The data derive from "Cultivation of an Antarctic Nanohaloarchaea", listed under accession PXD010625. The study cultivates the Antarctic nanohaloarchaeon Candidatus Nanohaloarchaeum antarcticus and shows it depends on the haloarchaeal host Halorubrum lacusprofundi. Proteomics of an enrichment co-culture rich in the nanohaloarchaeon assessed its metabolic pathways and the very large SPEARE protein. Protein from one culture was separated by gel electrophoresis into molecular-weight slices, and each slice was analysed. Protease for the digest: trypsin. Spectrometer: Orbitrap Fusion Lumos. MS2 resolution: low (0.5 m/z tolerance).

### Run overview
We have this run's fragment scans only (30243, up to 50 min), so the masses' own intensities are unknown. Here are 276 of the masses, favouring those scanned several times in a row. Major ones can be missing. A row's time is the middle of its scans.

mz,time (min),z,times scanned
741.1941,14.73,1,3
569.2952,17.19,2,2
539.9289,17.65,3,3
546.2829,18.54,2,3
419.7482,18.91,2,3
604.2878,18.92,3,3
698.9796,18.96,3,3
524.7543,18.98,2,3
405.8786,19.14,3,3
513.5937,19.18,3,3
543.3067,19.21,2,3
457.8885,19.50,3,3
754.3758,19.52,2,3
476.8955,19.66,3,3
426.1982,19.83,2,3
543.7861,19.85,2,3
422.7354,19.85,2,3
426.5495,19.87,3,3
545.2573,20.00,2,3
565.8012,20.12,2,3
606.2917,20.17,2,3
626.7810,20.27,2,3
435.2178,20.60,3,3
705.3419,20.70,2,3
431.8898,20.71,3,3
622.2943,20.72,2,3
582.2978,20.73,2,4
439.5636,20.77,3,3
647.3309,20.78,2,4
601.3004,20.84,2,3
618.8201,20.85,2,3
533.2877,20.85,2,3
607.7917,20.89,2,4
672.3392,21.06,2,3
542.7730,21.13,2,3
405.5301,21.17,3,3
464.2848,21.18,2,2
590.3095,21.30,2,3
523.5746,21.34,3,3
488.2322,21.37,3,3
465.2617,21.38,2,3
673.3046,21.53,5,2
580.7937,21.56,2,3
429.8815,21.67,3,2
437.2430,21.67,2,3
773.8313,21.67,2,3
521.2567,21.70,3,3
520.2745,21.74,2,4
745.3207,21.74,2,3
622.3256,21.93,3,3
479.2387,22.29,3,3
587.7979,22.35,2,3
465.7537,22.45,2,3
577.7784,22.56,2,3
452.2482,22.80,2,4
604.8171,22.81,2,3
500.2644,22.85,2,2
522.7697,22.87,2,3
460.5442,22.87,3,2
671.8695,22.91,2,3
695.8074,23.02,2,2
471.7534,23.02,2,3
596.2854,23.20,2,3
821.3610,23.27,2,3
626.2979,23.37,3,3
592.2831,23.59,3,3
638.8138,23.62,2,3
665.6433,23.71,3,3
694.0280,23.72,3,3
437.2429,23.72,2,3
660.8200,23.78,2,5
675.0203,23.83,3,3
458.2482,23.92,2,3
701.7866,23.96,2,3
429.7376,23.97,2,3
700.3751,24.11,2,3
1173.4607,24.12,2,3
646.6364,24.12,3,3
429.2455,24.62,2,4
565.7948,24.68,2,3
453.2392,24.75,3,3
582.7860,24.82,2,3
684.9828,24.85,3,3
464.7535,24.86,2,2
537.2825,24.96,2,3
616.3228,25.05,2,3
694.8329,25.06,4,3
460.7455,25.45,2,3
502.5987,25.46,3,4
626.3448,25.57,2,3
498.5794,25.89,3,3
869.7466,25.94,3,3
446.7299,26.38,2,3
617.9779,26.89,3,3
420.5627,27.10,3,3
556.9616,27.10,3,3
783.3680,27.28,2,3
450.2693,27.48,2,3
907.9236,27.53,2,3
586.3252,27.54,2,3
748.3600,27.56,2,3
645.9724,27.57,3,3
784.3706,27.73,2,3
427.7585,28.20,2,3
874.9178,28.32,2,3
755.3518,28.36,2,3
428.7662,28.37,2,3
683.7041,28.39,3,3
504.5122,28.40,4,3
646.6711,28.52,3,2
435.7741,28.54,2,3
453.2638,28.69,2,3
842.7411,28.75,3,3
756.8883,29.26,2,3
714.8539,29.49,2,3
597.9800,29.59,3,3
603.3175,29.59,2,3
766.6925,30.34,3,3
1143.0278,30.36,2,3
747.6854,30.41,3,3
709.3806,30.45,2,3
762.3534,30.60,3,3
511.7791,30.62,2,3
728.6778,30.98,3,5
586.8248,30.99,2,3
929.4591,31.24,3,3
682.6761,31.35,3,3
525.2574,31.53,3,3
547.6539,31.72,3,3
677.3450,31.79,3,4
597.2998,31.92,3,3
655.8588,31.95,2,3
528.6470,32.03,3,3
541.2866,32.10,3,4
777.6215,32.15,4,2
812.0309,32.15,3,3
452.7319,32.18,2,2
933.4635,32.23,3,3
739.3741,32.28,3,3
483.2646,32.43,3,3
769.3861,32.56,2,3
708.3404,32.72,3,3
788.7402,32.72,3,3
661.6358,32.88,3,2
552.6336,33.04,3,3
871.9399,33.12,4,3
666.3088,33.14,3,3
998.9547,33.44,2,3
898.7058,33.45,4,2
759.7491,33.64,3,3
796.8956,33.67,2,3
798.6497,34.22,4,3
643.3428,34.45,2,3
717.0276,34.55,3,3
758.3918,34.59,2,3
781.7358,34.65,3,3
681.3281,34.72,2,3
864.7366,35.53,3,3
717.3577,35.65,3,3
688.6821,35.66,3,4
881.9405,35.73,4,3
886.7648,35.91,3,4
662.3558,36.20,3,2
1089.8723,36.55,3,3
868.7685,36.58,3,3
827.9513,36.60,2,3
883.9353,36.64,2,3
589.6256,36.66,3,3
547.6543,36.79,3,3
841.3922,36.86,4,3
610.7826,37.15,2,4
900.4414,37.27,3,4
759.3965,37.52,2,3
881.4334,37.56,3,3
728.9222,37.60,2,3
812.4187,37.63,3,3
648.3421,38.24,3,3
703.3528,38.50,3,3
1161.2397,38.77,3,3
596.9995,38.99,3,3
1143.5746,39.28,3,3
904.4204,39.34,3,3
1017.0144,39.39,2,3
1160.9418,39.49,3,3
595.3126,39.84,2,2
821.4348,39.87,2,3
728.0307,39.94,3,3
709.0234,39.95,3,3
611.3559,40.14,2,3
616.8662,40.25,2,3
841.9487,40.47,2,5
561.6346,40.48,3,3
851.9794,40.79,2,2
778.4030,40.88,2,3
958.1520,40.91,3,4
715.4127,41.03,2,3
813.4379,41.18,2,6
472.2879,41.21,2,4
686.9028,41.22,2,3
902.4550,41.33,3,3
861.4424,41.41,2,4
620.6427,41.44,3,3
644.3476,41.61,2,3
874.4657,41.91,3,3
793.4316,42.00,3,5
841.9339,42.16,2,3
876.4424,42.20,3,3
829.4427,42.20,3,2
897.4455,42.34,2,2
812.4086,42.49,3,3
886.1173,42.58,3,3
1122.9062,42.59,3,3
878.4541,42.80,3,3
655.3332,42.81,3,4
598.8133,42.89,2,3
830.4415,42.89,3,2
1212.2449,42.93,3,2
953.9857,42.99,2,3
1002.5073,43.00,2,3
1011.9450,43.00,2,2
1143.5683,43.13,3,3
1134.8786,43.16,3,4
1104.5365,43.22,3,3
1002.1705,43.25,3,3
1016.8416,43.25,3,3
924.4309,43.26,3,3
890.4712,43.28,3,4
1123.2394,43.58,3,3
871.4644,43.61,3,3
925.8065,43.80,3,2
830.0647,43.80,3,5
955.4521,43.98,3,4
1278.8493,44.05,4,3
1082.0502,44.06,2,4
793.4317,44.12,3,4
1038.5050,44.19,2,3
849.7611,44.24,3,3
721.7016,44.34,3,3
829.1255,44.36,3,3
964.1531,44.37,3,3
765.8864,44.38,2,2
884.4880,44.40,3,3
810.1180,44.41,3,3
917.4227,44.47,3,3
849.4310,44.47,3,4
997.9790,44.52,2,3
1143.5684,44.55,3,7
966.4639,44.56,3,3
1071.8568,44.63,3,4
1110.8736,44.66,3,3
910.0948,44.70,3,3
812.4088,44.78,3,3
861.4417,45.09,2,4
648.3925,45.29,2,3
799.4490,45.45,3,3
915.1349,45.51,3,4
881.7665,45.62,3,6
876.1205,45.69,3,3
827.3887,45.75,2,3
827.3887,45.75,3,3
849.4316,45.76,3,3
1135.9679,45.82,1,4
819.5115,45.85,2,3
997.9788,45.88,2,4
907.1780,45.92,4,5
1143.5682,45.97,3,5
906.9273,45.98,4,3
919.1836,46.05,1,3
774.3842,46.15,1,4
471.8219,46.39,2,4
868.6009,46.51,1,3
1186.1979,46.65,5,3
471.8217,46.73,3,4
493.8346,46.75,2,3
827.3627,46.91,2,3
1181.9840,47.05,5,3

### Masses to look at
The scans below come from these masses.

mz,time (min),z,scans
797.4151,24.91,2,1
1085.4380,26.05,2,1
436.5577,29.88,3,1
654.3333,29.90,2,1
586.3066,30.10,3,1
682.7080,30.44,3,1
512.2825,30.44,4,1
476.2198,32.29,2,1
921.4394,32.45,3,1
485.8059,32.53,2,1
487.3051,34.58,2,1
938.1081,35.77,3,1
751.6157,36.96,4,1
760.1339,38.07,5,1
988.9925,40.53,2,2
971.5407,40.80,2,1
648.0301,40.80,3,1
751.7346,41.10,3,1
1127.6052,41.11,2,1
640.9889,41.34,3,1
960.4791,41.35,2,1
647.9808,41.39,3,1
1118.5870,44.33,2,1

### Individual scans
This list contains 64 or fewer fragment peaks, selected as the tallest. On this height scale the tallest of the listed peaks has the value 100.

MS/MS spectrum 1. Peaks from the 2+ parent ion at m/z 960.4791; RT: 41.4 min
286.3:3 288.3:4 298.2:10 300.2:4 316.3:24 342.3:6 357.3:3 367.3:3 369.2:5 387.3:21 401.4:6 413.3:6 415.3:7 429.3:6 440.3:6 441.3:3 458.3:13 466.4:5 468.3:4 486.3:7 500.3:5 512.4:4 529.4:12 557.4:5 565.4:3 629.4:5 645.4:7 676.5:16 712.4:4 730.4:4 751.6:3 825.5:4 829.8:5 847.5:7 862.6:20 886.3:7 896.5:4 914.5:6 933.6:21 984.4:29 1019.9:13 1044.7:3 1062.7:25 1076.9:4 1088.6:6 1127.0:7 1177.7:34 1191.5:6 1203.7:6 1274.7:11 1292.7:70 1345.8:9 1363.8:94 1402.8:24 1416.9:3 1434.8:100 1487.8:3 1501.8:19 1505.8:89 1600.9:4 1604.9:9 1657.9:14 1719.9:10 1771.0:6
Proposed sequence: VTDVAAADDEAWFQLLR
Confidence: high, 99%
Marked peaks:
298.2	b3-H2O
316.3	b3
387.3	a4
401.4	y3
415.3	b4
458.3	a5
468.3	b5-H2O
486.3	b5
512.4	y4-NH3
529.4	y4
557.4	b6
676.5	y5
862.6	y6
933.6	y7
1044.7	y8-H2O
1062.7	y8
1177.7	y9
1274.7	y10-H2O
1292.7	y10
1345.8	y11-H2O
1363.8	y11
1416.9	y12-H2O
1434.8	y12
1487.8	y13-H2O
1501.8	b14-H2O
1505.8	y13
1604.9	y14
1719.9	y15

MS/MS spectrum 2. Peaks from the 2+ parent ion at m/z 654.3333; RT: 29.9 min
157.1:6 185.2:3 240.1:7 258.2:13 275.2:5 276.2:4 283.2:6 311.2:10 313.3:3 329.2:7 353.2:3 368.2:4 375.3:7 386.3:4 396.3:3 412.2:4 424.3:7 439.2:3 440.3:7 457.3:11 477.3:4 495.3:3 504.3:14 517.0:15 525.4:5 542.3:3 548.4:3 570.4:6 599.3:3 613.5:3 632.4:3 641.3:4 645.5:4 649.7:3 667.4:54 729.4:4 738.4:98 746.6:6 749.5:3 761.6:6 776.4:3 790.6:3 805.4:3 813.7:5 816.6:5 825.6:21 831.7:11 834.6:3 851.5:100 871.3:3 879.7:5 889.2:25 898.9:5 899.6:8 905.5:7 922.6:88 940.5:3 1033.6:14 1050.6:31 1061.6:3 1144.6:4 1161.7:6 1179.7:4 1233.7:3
Proposed sequence: GAEQALAYEVTR
Confidence: high, 99%
Marked peaks:
157.1	y1-H2O
240.1	b3-H2O
258.2	b3
276.2	y2
368.2	b4-H2O
375.3	y3
386.3	b4
439.2	b5-H2O
440.3	b5-NH3
457.3	b5
504.3	y4
517.0	y9-H2O 2+
542.3	a6
570.4	b6
641.3	b7
645.5	precursor-H2O 2+
667.4	y5
738.4	y6
776.4	a8
851.5	y7
922.6	y8
1033.6	y9-NH3
1050.6	y9
1161.7	y10-H2O
1179.7	y10
1233.7	y11-NH3

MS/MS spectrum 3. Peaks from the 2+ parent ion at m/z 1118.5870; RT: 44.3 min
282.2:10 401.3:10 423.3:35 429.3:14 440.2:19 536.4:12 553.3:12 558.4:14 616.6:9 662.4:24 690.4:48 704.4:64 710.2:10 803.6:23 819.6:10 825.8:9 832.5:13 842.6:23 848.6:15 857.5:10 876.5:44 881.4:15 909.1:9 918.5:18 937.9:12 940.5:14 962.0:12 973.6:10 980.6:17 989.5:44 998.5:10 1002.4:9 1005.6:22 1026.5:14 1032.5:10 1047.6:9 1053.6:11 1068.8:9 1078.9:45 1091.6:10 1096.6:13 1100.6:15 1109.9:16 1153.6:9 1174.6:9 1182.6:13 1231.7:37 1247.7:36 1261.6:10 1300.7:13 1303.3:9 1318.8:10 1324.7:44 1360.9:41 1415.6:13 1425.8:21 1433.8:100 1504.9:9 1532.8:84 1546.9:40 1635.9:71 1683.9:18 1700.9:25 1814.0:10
Proposed sequence: (pyro)-QSIQLHWIELSDVPAIFEK
Confidence: high, 99%
Marked peaks:
423.3	y3
440.2	b4
536.4	y4
553.3	b5
616.6	b10 2+
662.4	a6
690.4	b6
704.4	y6
803.6	y7
842.6	y14 2+
876.5	b7
918.5	y8
989.5	b8
1005.6	y9
1100.6	b9-H2O or y10-H2O
1109.9	precursor-H2O 2+
1231.7	b10
1247.7	y11
1300.7	b11-H2O
1318.8	b11
1360.9	y12
1433.8	b12
1504.9	a13
1532.8	b13
1546.9	y13
1683.9	y14
1700.9	b15
1814.0	b16

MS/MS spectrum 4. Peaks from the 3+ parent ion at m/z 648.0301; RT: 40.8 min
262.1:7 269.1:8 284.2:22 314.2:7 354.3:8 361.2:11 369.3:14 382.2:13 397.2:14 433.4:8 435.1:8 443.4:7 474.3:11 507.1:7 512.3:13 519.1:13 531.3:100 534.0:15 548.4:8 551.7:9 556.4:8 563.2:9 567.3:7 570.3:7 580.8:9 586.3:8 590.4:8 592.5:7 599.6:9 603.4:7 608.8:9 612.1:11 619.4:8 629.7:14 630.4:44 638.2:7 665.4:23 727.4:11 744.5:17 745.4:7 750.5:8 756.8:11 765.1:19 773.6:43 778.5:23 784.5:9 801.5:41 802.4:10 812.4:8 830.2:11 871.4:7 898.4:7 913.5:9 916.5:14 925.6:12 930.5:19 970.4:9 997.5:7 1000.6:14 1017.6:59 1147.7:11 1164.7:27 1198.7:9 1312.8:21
Proposed sequence: LGILPGNIFSEGNVGLVSR
Confidence: high, 99%
Marked peaks:
262.1	y2
284.2	b3
361.2	y3
369.3	a4
397.2	b4
474.3	y4
531.3	y5
630.4	y6
665.4	b7
727.4	y7-NH3
744.5	y7
745.4	y7 M+1
750.5	a8
773.6	y15 2+
778.5	b8
784.5	y8-NH3
801.5	y8
802.4	y8 M+1
830.2	y16 2+
913.5	y9-NH3
925.6	b9
930.5	y9
1000.6	y10-NH3
1017.6	y10
1164.7	y11
1198.7	b12
1312.8	b13

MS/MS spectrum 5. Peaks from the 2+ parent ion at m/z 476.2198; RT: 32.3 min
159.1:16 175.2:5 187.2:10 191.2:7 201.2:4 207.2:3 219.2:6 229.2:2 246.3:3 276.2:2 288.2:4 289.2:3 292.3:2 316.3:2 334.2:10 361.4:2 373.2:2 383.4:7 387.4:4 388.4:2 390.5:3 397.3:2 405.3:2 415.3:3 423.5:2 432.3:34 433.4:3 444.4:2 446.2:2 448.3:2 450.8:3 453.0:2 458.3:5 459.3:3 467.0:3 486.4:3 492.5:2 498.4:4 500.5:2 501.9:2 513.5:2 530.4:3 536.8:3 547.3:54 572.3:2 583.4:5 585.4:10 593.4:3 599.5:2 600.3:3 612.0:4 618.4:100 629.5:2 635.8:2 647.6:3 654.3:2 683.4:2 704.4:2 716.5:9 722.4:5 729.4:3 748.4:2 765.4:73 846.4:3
Proposed sequence: DAFADWAR
Confidence: high, 99%
Marked peaks:
175.2	y1
187.2	b2
229.2	y2-NH3
246.3	y2
334.2	b3
405.3	b4
415.3	y3-NH3
432.3	y3
433.4	y3 M+1
547.3	y4
600.3	y5-H2O
618.4	y5
748.4	y6-NH3
765.4	y6

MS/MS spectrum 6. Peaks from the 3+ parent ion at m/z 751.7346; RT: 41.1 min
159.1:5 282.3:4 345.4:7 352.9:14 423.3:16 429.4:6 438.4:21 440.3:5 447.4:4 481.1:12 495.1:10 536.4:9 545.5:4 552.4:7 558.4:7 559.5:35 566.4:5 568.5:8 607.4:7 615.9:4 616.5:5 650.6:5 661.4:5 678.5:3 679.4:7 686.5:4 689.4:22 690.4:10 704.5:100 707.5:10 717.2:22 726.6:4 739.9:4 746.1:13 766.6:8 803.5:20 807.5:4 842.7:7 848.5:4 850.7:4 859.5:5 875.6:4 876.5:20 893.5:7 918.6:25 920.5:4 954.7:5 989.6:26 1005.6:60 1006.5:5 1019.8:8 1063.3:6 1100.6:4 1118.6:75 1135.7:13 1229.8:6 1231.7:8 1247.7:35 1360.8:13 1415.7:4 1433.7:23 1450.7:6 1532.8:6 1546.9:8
Compared with scan 3, the neutral mass is about 17.02 Da heavier. Shared peaks include scan 3's y6, y7, y8, y9, y11, y12, y13 and y14 2+. Shifted by that mass: that scan's b6 to 707.5, b7 to 893.5, b12 to 1450.7.
Proposed sequence: QSIQLHWIELSDVPAIFEK
Confidence: high, 99%
Marked peaks:
159.1	imm. W
352.9	y6 2+
423.3	y3
429.4	a4
438.4	b7-H2O 2+
440.3	b4-NH3
447.4	b7 2+
536.4	y4
552.4	b5-H2O
559.5	b9-H2O 2+ or y10 2+
568.5	b9 2+
607.4	y5
679.4	a6
686.5	y6-H2O
689.4	b6-H2O
704.5	y6
707.5	b6
717.2	b12-H2O 2+
746.1	precursor-H2O 3+
766.6	b13-H2O 2+
803.5	y7
842.7	y14 2+
850.7	b15-H2O 2+
859.5	b15 2+
875.6	b7-H2O
876.5	b7-NH3
893.5	b7
918.6	y8
989.6	b17 2+ or b8-NH3
1005.6	y9
1019.8	y17 2+
1063.3	y18 2+
1100.6	y10-H2O
1118.6	y10
1135.7	b9
1229.8	y11-H2O
1231.7	b10-NH3
1247.7	y11
1360.8	y12
1433.7	b12-NH3
1450.7	b12
1532.8	b13-NH3
1546.9	y13

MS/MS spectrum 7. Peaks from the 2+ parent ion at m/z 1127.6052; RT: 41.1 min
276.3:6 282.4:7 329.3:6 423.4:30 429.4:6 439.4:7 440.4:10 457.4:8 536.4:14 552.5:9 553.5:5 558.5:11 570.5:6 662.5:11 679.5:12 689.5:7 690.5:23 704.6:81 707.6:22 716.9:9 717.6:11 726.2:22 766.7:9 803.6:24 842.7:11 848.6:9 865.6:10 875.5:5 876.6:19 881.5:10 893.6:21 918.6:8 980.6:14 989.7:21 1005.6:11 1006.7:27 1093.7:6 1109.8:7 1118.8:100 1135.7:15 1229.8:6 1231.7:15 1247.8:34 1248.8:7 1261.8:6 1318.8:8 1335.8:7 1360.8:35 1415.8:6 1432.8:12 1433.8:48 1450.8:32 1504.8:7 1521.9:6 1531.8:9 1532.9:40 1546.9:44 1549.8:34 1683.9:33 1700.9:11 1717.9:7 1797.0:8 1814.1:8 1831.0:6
Proposed sequence: QSIQLHWIELSDVPAIFEK selected as M+1
Confidence: high, 99%
Marked peaks:
276.3	y2
329.3	b3
423.4	y3
429.4	a4
439.4	b4-H2O
440.4	b4-NH3
457.4	b4
536.4	y4
552.5	b5-H2O
570.5	b5
679.5	a6
689.5	b6-H2O
690.5	b6-NH3
704.6	y6
707.6	b6
726.2	b12 2+
766.7	b13-H2O 2+
803.6	y7
842.7	y14 2+
865.6	a7
875.5	b7-H2O
876.6	b7-NH3
893.6	b7
918.6	y8
989.7	b8-NH3
1005.6	y9
1006.7	b8
1135.7	b9
1229.8	y11-H2O
1231.7	b10-NH3
1247.8	y11
1248.8	b10
1318.8	b11-NH3
1335.8	b11
1360.8	y12
1432.8	b12-H2O
1433.8	b12-NH3
1450.8	b12
1521.9	a13
1531.8	b13-H2O
1532.9	b13-NH3
1546.9	y13
1549.8	b13
1683.9	y14
1700.9	b15-NH3
1717.9	b15
1797.0	y15
1814.1	b16-NH3
1831.0	b16

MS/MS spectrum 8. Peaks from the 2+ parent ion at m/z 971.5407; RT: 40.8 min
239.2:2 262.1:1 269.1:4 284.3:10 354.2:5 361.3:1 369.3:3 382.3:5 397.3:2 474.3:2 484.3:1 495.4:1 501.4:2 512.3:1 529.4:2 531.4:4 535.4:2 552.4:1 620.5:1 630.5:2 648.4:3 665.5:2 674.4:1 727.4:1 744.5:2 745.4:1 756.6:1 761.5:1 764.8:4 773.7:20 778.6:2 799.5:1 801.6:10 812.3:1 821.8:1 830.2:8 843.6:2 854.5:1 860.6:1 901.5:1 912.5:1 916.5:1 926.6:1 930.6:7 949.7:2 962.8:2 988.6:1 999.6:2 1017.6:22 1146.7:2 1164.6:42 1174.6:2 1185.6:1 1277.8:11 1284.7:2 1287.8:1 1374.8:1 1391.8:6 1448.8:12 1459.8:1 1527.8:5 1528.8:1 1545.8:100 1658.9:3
Same neutral mass as scan 4, in a different charge state and at about the same time. Shared peaks include scan 4's y6, y7, y8, y9, y10, y11, y15 2+ and y16 2+.
Proposed sequence: LGILPGNIFSEGNVGLVSR
Confidence: high, 99%
Marked peaks:
284.3	b3
361.3	y3
369.3	a4
474.3	y4
531.4	y5
630.5	y6
648.4	b7-NH3
744.5	y7
745.4	y7 M+1
773.7	y15 2+
801.6	y8
830.2	y16 2+
930.6	y9
1017.6	y10
1146.7	y11-H2O
1164.6	y11
1277.8	y12
1391.8	y13
1448.8	y14
1527.8	y15-H2O
1545.8	y15
1658.9	y16

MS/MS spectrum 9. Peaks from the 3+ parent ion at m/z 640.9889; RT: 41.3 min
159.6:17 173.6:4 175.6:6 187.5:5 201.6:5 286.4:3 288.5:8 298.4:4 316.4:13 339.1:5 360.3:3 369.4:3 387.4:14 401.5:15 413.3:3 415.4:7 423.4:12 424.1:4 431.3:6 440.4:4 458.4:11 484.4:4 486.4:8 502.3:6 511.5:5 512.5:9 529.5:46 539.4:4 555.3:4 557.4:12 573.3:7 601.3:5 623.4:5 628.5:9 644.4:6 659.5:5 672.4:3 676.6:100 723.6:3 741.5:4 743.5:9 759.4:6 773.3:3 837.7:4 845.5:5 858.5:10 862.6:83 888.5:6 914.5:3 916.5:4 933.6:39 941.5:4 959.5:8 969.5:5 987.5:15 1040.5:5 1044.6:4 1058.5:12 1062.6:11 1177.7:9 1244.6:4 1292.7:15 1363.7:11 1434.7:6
Proposed sequence: VTDVAAADDEAWFQLLR selected as M+1
Confidence: high, 99%
Marked peaks:
316.4	b3
387.4	a4
401.5	y3
415.4	b4
458.4	a5 or y7-H2O 2+
486.4	b5
511.5	y4-H2O
512.5	y4-NH3
529.5	y4
539.4	b6-H2O
557.4	b6
628.5	b7
659.5	y5-NH3
676.6	y5
743.5	b8
845.5	y6-NH3
858.5	b9
862.6	y6
933.6	y7
969.5	b10-H2O
987.5	b10
1040.5	b11-H2O
1058.5	b11
1062.6	y8
1177.7	y9
1244.6	b12
1292.7	y10
1363.7	y11
1434.7	y12

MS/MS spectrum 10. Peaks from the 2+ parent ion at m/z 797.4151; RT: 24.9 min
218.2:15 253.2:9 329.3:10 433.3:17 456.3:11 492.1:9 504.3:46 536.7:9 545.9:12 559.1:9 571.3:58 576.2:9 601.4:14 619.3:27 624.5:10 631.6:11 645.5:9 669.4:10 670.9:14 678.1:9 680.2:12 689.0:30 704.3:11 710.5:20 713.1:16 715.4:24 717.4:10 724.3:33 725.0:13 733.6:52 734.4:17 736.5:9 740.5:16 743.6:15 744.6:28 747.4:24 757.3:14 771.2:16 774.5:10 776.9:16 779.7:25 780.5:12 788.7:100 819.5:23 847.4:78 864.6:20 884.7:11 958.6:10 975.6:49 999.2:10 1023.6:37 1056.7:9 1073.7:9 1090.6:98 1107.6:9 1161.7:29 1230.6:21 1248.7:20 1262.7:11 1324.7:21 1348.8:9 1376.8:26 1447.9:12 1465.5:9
Proposed sequence: IRGEDYIKDASQAK
Confidence: high, 99%
Marked peaks:
218.2	y2
253.2	b2-NH3
329.3	y3-NH3
433.3	y4
456.3	b4
504.3	y5
571.3	b5
619.3	y6
689.0	b12 2+
717.4	b6-NH3
724.3	b13 2+
734.4	b6
747.4	y7
788.7	precursor-H2O 2+
819.5	a7
847.4	b7
958.6	b8-NH3
975.6	b8
1023.6	y9
1090.6	b9
1161.7	b10
1230.6	b11-H2O
1248.7	b11
1324.7	y12
1376.8	b12
1447.9	b13

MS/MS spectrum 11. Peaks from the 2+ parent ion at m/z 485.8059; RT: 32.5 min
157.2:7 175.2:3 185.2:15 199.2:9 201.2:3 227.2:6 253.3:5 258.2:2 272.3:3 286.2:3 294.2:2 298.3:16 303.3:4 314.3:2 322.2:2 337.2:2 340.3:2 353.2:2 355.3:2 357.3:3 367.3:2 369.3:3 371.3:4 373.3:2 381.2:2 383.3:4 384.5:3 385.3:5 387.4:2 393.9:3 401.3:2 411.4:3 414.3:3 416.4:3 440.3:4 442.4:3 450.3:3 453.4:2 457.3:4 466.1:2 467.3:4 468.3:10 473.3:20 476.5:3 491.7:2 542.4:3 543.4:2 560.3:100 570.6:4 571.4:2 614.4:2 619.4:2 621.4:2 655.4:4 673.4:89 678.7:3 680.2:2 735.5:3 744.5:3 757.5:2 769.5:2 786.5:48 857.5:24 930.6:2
Proposed sequence: LAIISGIGAR
Confidence: high, 99%
Marked peaks:
175.2	y1
185.2	b2
286.2	y3-NH3
298.3	b3
303.3	y3
383.3	a4
411.4	b4
416.4	y4
473.3	y5
542.4	y6-H2O
560.3	y6
655.4	y7-H2O
673.4	y7
769.5	y8-NH3
786.5	y8
857.5	y9

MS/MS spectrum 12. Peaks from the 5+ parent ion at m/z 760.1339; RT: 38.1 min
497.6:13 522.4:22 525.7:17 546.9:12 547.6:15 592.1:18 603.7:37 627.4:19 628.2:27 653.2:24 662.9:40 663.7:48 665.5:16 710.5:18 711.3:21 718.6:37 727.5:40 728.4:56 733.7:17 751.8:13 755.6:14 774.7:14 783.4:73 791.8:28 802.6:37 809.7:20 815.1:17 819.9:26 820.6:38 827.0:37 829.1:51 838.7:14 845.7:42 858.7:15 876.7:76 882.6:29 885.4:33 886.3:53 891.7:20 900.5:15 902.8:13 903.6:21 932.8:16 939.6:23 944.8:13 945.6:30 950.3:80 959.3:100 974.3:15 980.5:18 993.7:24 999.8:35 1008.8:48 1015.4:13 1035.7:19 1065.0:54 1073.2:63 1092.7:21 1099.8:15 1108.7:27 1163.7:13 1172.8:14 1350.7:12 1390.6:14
Proposed sequence: EADDIRDEADEMHELFVEAQEAADQHHEDFVR
Confidence: high, 99%
Marked peaks:
627.4	y10 2+
662.9	y11 2+
665.5	y5
727.5	y12 2+
802.6	y6
827.0	y14 2+
829.1	b14 2+
885.4	b15 2+
891.7	y15 2+
939.6	y7
959.3	b16 2+
1008.8	b17 2+
1015.4	b9
1073.2	b18 2+
1108.7	b19 2+
1163.7	b20-H2O 2+
1172.8	b20 2+
1390.6	b12

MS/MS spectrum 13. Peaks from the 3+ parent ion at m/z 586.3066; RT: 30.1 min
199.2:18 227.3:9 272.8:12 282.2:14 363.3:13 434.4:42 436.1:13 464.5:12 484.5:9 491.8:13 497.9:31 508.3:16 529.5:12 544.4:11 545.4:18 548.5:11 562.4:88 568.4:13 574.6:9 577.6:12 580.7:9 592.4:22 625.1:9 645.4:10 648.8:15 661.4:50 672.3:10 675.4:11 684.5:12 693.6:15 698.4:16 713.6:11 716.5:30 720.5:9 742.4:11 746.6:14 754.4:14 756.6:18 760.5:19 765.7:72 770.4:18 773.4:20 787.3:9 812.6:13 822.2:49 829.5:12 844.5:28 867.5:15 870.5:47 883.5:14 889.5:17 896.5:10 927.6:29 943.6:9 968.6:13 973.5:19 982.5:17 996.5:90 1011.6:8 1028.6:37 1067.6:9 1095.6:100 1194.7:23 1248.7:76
Proposed sequence: ILSGHPDFEVVQATSR selected as M+1
Confidence: high, 99%
Marked peaks:
199.2	a2
227.3	b2
363.3	y3
434.4	y4 or b8 2+
508.3	b5
545.4	y5-NH3
548.5	b10 2+ or y15 3+
562.4	y5
625.1	y11 2+
661.4	y6
684.5	y12-H2O 2+
693.6	y12 2+
720.5	b7
756.6	y14-H2O 2+
760.5	y7
765.7	y14 2+
822.2	y15 2+
867.5	b8
889.5	y8
996.5	b9
1095.6	b10
1194.7	b11
1248.7	y11

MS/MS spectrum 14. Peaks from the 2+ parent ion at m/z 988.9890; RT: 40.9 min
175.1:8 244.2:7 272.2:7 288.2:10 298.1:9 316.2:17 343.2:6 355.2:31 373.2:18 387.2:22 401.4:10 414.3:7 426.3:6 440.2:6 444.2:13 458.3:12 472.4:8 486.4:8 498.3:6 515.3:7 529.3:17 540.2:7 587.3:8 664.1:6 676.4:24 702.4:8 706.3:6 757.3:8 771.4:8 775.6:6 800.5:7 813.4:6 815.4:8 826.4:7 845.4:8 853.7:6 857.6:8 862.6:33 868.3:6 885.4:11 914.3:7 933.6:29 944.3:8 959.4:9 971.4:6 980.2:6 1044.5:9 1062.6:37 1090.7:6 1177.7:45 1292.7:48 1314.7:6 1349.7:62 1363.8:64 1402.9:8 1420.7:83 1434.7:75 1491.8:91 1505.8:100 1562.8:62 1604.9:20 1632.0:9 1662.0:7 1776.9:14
Against scan 1, the neutral mass is about 57.02 Da heavier. The peaks in common include that scan's y7, y8, y9, y10, y11, y12, y13 and y14. Shifted by that mass: that scan's b3 to 373.2, b4 to 472.4, y15 to 1776.9.
Proposed sequence: VTD(cam)VAAADDEAWFQLLR
Confidence: medium, 65%
Competing matches: VTDVAAAD(cam)DEAWFQLLR (very low, 5%)
The site of the modification is ambiguous.
Marked peaks (first sequence):
175.1	y1
288.2	y2
355.2	b3-H2O
373.2	b3
401.4	y3
444.2	a4
472.4	b4
515.3	a5
529.3	y4
676.4	y5
800.5	b8
862.6	y6
933.6	y7
980.2	precursor-H2O 2+
1044.5	b10
1062.6	y8
1177.7	y9
1292.7	y10
1363.8	y11
1420.7	a13
1434.7	y12
1505.8	y13
1604.9	y14
1776.9	y15

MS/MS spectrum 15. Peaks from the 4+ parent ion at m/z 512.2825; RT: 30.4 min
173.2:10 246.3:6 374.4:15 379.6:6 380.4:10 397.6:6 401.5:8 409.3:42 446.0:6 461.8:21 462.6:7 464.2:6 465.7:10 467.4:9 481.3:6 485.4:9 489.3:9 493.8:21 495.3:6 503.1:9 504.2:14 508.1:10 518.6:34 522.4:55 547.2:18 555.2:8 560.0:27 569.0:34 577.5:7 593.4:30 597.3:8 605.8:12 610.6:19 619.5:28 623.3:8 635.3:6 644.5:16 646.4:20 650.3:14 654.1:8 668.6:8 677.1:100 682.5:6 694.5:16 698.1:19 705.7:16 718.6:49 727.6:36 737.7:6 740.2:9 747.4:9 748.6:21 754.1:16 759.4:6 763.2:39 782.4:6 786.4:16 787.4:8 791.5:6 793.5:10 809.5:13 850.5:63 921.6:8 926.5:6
Proposed sequence: NRDRPAIVITTDTALYAR
Confidence: high, 98%
Marked peaks:
246.3	y2
409.3	y3
461.8	b8 2+
508.1	precursor-H2O 4+
518.6	b9 2+
522.4	y4
560.0	b10-H2O 2+
569.0	b10 2+
593.4	y5
610.6	b11-H2O 2+
619.5	b11 2+
677.1	b12 2+
682.5	a6
694.5	y6
718.6	b13-H2O 2+
727.6	b13 2+
754.1	b14-H2O 2+
763.2	b14 2+
791.5	y7-H2O
809.5	y7

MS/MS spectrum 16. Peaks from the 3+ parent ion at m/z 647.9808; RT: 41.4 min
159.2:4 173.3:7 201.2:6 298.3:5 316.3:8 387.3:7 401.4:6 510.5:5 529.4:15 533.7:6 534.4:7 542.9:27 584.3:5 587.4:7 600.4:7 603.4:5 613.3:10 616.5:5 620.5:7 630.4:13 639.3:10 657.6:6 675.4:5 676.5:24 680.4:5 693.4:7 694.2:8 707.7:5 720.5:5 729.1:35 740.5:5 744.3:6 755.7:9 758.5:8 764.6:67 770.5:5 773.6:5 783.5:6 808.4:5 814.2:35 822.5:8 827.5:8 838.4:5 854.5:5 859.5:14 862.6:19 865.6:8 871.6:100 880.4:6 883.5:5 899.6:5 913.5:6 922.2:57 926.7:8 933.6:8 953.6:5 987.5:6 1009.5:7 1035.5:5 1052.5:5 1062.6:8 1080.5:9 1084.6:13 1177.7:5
Relative to scan 1, this peptide measures about 21.98 Da heavier. The peaks in common include scan 1's b3, y3, y4, y5, y6, y7 and y8.
Proposed sequence: VTDVAAADDEAWFQLLR plus a sodium ion in place of a proton (+21.982 Da), site not determined
Confidence: fairly high, 90%
Marked peaks:
159.2	imm. W
173.3	a2
201.2	b2
298.3	b3-H2O
316.3	b3
387.3	a4
401.4	y3
529.4	y4
676.5	y5
693.4	y11 2+
729.1	y12 2+
755.7	y13-H2O 2+
764.6	y13 2+
814.2	y14 2+
862.6	y6
871.6	y15 2+
880.4	b9
922.2	y16 2+
933.6	y7
1009.5	b10
1062.6	y8
1080.5	b11

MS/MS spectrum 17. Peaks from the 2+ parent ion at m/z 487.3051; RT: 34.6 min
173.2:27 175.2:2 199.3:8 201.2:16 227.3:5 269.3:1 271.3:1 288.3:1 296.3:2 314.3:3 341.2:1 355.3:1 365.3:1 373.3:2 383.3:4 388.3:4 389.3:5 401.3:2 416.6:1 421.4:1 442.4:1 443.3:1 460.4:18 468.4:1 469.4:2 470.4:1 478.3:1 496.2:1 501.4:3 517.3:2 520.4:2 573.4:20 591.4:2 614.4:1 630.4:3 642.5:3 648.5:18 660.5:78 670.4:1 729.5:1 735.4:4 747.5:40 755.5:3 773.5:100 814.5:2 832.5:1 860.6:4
Proposed sequence: SIISLATIR
Confidence: high, 99%
Marked peaks:
173.2	a2
175.2	y1
201.2	b2
314.3	b3
383.3	b4-H2O
389.3	y3
401.3	b4
460.4	y4
573.4	y5
642.5	y6-H2O
660.5	y6
755.5	y7-H2O
773.5	y7

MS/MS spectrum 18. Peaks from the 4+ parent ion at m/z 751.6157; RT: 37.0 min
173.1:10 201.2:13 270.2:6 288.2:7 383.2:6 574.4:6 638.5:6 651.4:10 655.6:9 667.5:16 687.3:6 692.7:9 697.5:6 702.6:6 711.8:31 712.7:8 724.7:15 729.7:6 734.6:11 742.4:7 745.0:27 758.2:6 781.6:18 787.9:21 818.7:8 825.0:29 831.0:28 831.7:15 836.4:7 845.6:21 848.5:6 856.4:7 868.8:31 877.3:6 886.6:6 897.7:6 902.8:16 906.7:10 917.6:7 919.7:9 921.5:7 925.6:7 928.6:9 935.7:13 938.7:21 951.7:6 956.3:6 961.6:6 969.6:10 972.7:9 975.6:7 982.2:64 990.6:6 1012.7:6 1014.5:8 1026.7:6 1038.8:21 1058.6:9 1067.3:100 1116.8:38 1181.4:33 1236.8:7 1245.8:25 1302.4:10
Proposed sequence: AESLLEEVGLSADQIDRYPHEFSGGQR
Confidence: high, 99%
Marked peaks:
173.1	a2
201.2	b2 or b4 2+
270.2	b3-H2O
288.2	b3
383.2	b4-H2O
651.4	y6
667.5	y11 2+
692.7	y18 3+
711.8	y19 3+
745.0	y20 3+
781.6	y13 2+
787.9	y21 3+
831.0	y22 3+
845.6	y14 2+
868.8	y23 3+
902.8	y15 2+
928.6	b9
938.7	y16 2+
982.2	y17 2+
1014.5	y9
1038.8	y18 2+
1067.3	y19 2+
1116.8	y20 2+
1181.4	y21 2+
1236.8	y22-H2O 2+
1245.8	y22 2+
1302.4	y23 2+

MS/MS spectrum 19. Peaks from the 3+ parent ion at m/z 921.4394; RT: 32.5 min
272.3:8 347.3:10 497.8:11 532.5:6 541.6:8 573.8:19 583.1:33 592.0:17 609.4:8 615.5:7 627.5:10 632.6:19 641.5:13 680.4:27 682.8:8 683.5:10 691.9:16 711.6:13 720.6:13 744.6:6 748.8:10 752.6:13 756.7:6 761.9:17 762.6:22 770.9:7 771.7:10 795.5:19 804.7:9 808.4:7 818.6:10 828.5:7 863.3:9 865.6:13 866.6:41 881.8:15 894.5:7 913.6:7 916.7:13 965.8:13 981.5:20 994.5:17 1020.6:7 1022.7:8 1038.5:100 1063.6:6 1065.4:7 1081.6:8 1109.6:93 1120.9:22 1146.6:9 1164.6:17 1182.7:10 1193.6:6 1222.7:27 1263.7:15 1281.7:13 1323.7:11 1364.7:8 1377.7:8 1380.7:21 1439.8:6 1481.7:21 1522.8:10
Proposed sequence: YSHVQHIESTVTGTLAGDADAFDATR
Confidence: high, 99%
Marked peaks:
347.3	y3
497.8	b8 2+
541.6	b9 2+
583.1	b10-H2O 2+
592.0	b10 2+
609.4	y5
615.5	b5
641.5	b11 2+
680.4	y6
691.9	b12 2+
711.6	b13-H2O 2+
720.6	b13 2+
752.6	b6
761.9	b14-H2O 2+ or b22-H2O 3+
770.9	b14 2+
795.5	y7
818.6	b15-H2O 2+
863.3	b16 2+
865.6	b7
866.6	y8
981.5	y9
994.5	b8
1020.6	y10-H2O
1038.5	y10
1063.6	b9-H2O
1081.6	b9
1109.6	y11
1164.6	b10-H2O
1182.7	b10
1222.7	y12
1263.7	b11-H2O
1281.7	b11
1323.7	y13
1364.7	b12-H2O
1380.7	y14
1439.8	b13
1481.7	y15
1522.8	b14-H2O

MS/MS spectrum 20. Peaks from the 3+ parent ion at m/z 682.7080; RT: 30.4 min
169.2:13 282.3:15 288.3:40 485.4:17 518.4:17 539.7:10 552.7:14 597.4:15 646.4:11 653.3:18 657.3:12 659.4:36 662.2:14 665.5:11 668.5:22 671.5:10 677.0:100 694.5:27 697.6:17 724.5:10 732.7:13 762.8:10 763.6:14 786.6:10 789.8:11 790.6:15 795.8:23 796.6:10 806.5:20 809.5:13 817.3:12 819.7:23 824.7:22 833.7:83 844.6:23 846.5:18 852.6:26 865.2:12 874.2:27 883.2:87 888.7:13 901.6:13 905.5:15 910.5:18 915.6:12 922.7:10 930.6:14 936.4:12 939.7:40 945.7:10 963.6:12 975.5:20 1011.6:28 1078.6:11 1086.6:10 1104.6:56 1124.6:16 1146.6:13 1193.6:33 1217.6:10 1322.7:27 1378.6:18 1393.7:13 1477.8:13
Same neutral mass as scan 15, in a different charge state and at about the same time. Recurring here: scan 15's b9 2+, y6 and y7.
Proposed sequence: NRDRPAIVITTDTALYAR
Confidence: high, 98%
Marked peaks:
518.4	b9 2+
694.5	y6
806.5	b7-NH3
809.5	y7
819.7	b15 2+
888.7	y16 2+
905.5	b8-NH3
910.5	y8
922.7	b8
1011.6	y9
1124.6	y10

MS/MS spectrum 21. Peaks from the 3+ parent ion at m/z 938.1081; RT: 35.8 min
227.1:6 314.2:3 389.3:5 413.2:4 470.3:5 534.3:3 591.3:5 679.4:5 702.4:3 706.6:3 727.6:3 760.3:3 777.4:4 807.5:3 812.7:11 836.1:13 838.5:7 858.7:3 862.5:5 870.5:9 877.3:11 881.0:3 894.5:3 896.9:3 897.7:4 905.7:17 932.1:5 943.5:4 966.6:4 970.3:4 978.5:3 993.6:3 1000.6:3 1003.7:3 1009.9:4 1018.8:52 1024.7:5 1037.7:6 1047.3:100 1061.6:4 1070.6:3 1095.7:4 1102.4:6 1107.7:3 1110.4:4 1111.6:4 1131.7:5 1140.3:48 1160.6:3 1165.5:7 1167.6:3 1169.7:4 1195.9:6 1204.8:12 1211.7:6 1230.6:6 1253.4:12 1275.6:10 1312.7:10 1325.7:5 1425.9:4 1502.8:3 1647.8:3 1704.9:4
Proposed sequence: YGSPEWGPEGEGLYLVTDRDSDTLR
Confidence: high, 99%
Marked peaks:
389.3	y3
534.3	b5
591.3	y5
727.6	y12 2+
777.4	b7
812.7	y14 2+
836.1	y22 3+
862.5	y7
877.3	y15 2+
905.7	y16 2+
970.3	y17 2+
1018.8	y18 2+
1047.3	y19 2+
1111.6	b20 2+
1140.3	y20 2+
1160.6	y10-NH3
1204.8	y21 2+
1253.4	y22 2+

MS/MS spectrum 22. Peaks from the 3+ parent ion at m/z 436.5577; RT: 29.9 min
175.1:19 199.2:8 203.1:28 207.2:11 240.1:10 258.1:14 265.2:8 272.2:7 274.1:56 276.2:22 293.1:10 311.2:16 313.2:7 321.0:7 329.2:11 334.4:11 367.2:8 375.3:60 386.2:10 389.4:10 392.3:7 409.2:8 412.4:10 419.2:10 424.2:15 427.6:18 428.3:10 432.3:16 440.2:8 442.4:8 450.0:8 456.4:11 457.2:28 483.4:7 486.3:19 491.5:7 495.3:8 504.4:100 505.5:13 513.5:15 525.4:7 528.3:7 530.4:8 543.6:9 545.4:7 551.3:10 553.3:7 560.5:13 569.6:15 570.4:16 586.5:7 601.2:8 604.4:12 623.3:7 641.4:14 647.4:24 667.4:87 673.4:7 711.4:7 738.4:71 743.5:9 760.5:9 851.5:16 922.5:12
The same neutral mass as scan 2, at another charge and at about the same time. Shared peaks include scan 2's b7, y2, y3, y4, y5, y6, y7 and y8.
Proposed sequence: GAEQALAYEVTR
Confidence: high, 99%
Marked peaks:
175.1	y1
240.1	b3-H2O
258.1	b3
276.2	y2
334.4	y5 2+
375.3	y3
386.2	b4
440.2	b5-NH3
457.2	b5
486.3	y4-H2O
504.4	y4
505.5	y4 M+1
553.3	b6-NH3
570.4	b6
623.3	b7-H2O
641.4	b7
667.4	y5
738.4	y6
851.5	y7
922.5	y8

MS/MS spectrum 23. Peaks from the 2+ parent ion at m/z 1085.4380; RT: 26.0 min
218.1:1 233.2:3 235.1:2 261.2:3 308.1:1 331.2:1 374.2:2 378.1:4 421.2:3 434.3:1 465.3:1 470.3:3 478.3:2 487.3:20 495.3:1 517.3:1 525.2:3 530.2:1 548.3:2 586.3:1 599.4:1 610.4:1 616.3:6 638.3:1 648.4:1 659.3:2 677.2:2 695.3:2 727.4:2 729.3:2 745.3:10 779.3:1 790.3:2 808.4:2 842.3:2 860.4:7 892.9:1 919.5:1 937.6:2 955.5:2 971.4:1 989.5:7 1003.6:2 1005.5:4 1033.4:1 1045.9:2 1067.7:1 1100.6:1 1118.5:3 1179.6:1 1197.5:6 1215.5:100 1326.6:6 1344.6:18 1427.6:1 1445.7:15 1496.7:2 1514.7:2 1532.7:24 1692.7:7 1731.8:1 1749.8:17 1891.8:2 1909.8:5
Proposed sequence: IFC(cam)GC(cam)STEPEEDEEPNTR
Confidence: high, 99%
Marked peaks:
233.2	a2
261.2	b2
421.2	b3
470.3	y4-NH3
487.3	y4
616.3	y5
638.3	b5
745.3	y6
808.4	b7-H2O
860.4	y7
989.5	y8
1118.5	y9
1197.5	y10-H2O
1215.5	y10
1326.6	y11-H2O
1344.6	y11
1445.7	y12
1514.7	y13-H2O
1532.7	y13
1692.7	y14
1749.8	y15
1909.8	y16

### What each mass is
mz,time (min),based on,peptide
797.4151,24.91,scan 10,IRGEDYIKDASQAK
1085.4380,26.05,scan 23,IFC(cam)GC(cam)STEPEEDEEPNTR
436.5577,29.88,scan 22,GAEQALAYEVTR
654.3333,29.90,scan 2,GAEQALAYEVTR
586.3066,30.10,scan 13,ILSGHPDFEVVQATSR selected as M+1
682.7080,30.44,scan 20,NRDRPAIVITTDTALYAR
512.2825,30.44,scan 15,NRDRPAIVITTDTALYAR
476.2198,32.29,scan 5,DAFADWAR
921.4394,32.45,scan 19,YSHVQHIESTVTGTLAGDADAFDATR
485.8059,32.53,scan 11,LAIISGIGAR
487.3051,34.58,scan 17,SIISLATIR
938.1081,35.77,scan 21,YGSPEWGPEGEGLYLVTDRDSDTLR
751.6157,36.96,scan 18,AESLLEEVGLSADQIDRYPHEFSGGQR
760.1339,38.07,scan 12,EADDIRDEADEMHELFVEAQEAADQHHEDFVR
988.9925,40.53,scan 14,VTD(cam)VAAADDEAWFQLLR (uncertain)
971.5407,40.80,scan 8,LGILPGNIFSEGNVGLVSR
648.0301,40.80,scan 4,LGILPGNIFSEGNVGLVSR
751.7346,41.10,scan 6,QSIQLHWIELSDVPAIFEK
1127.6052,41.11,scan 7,QSIQLHWIELSDVPAIFEK selected as M+1
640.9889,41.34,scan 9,VTDVAAADDEAWFQLLR selected as M+1
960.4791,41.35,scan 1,VTDVAAADDEAWFQLLR
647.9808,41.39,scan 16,"VTDVAAADDEAWFQLLR plus a sodium ion in place of a proton (+21.982 Da), site not determined"
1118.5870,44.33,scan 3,(pyro)-QSIQLHWIELSDVPAIFEK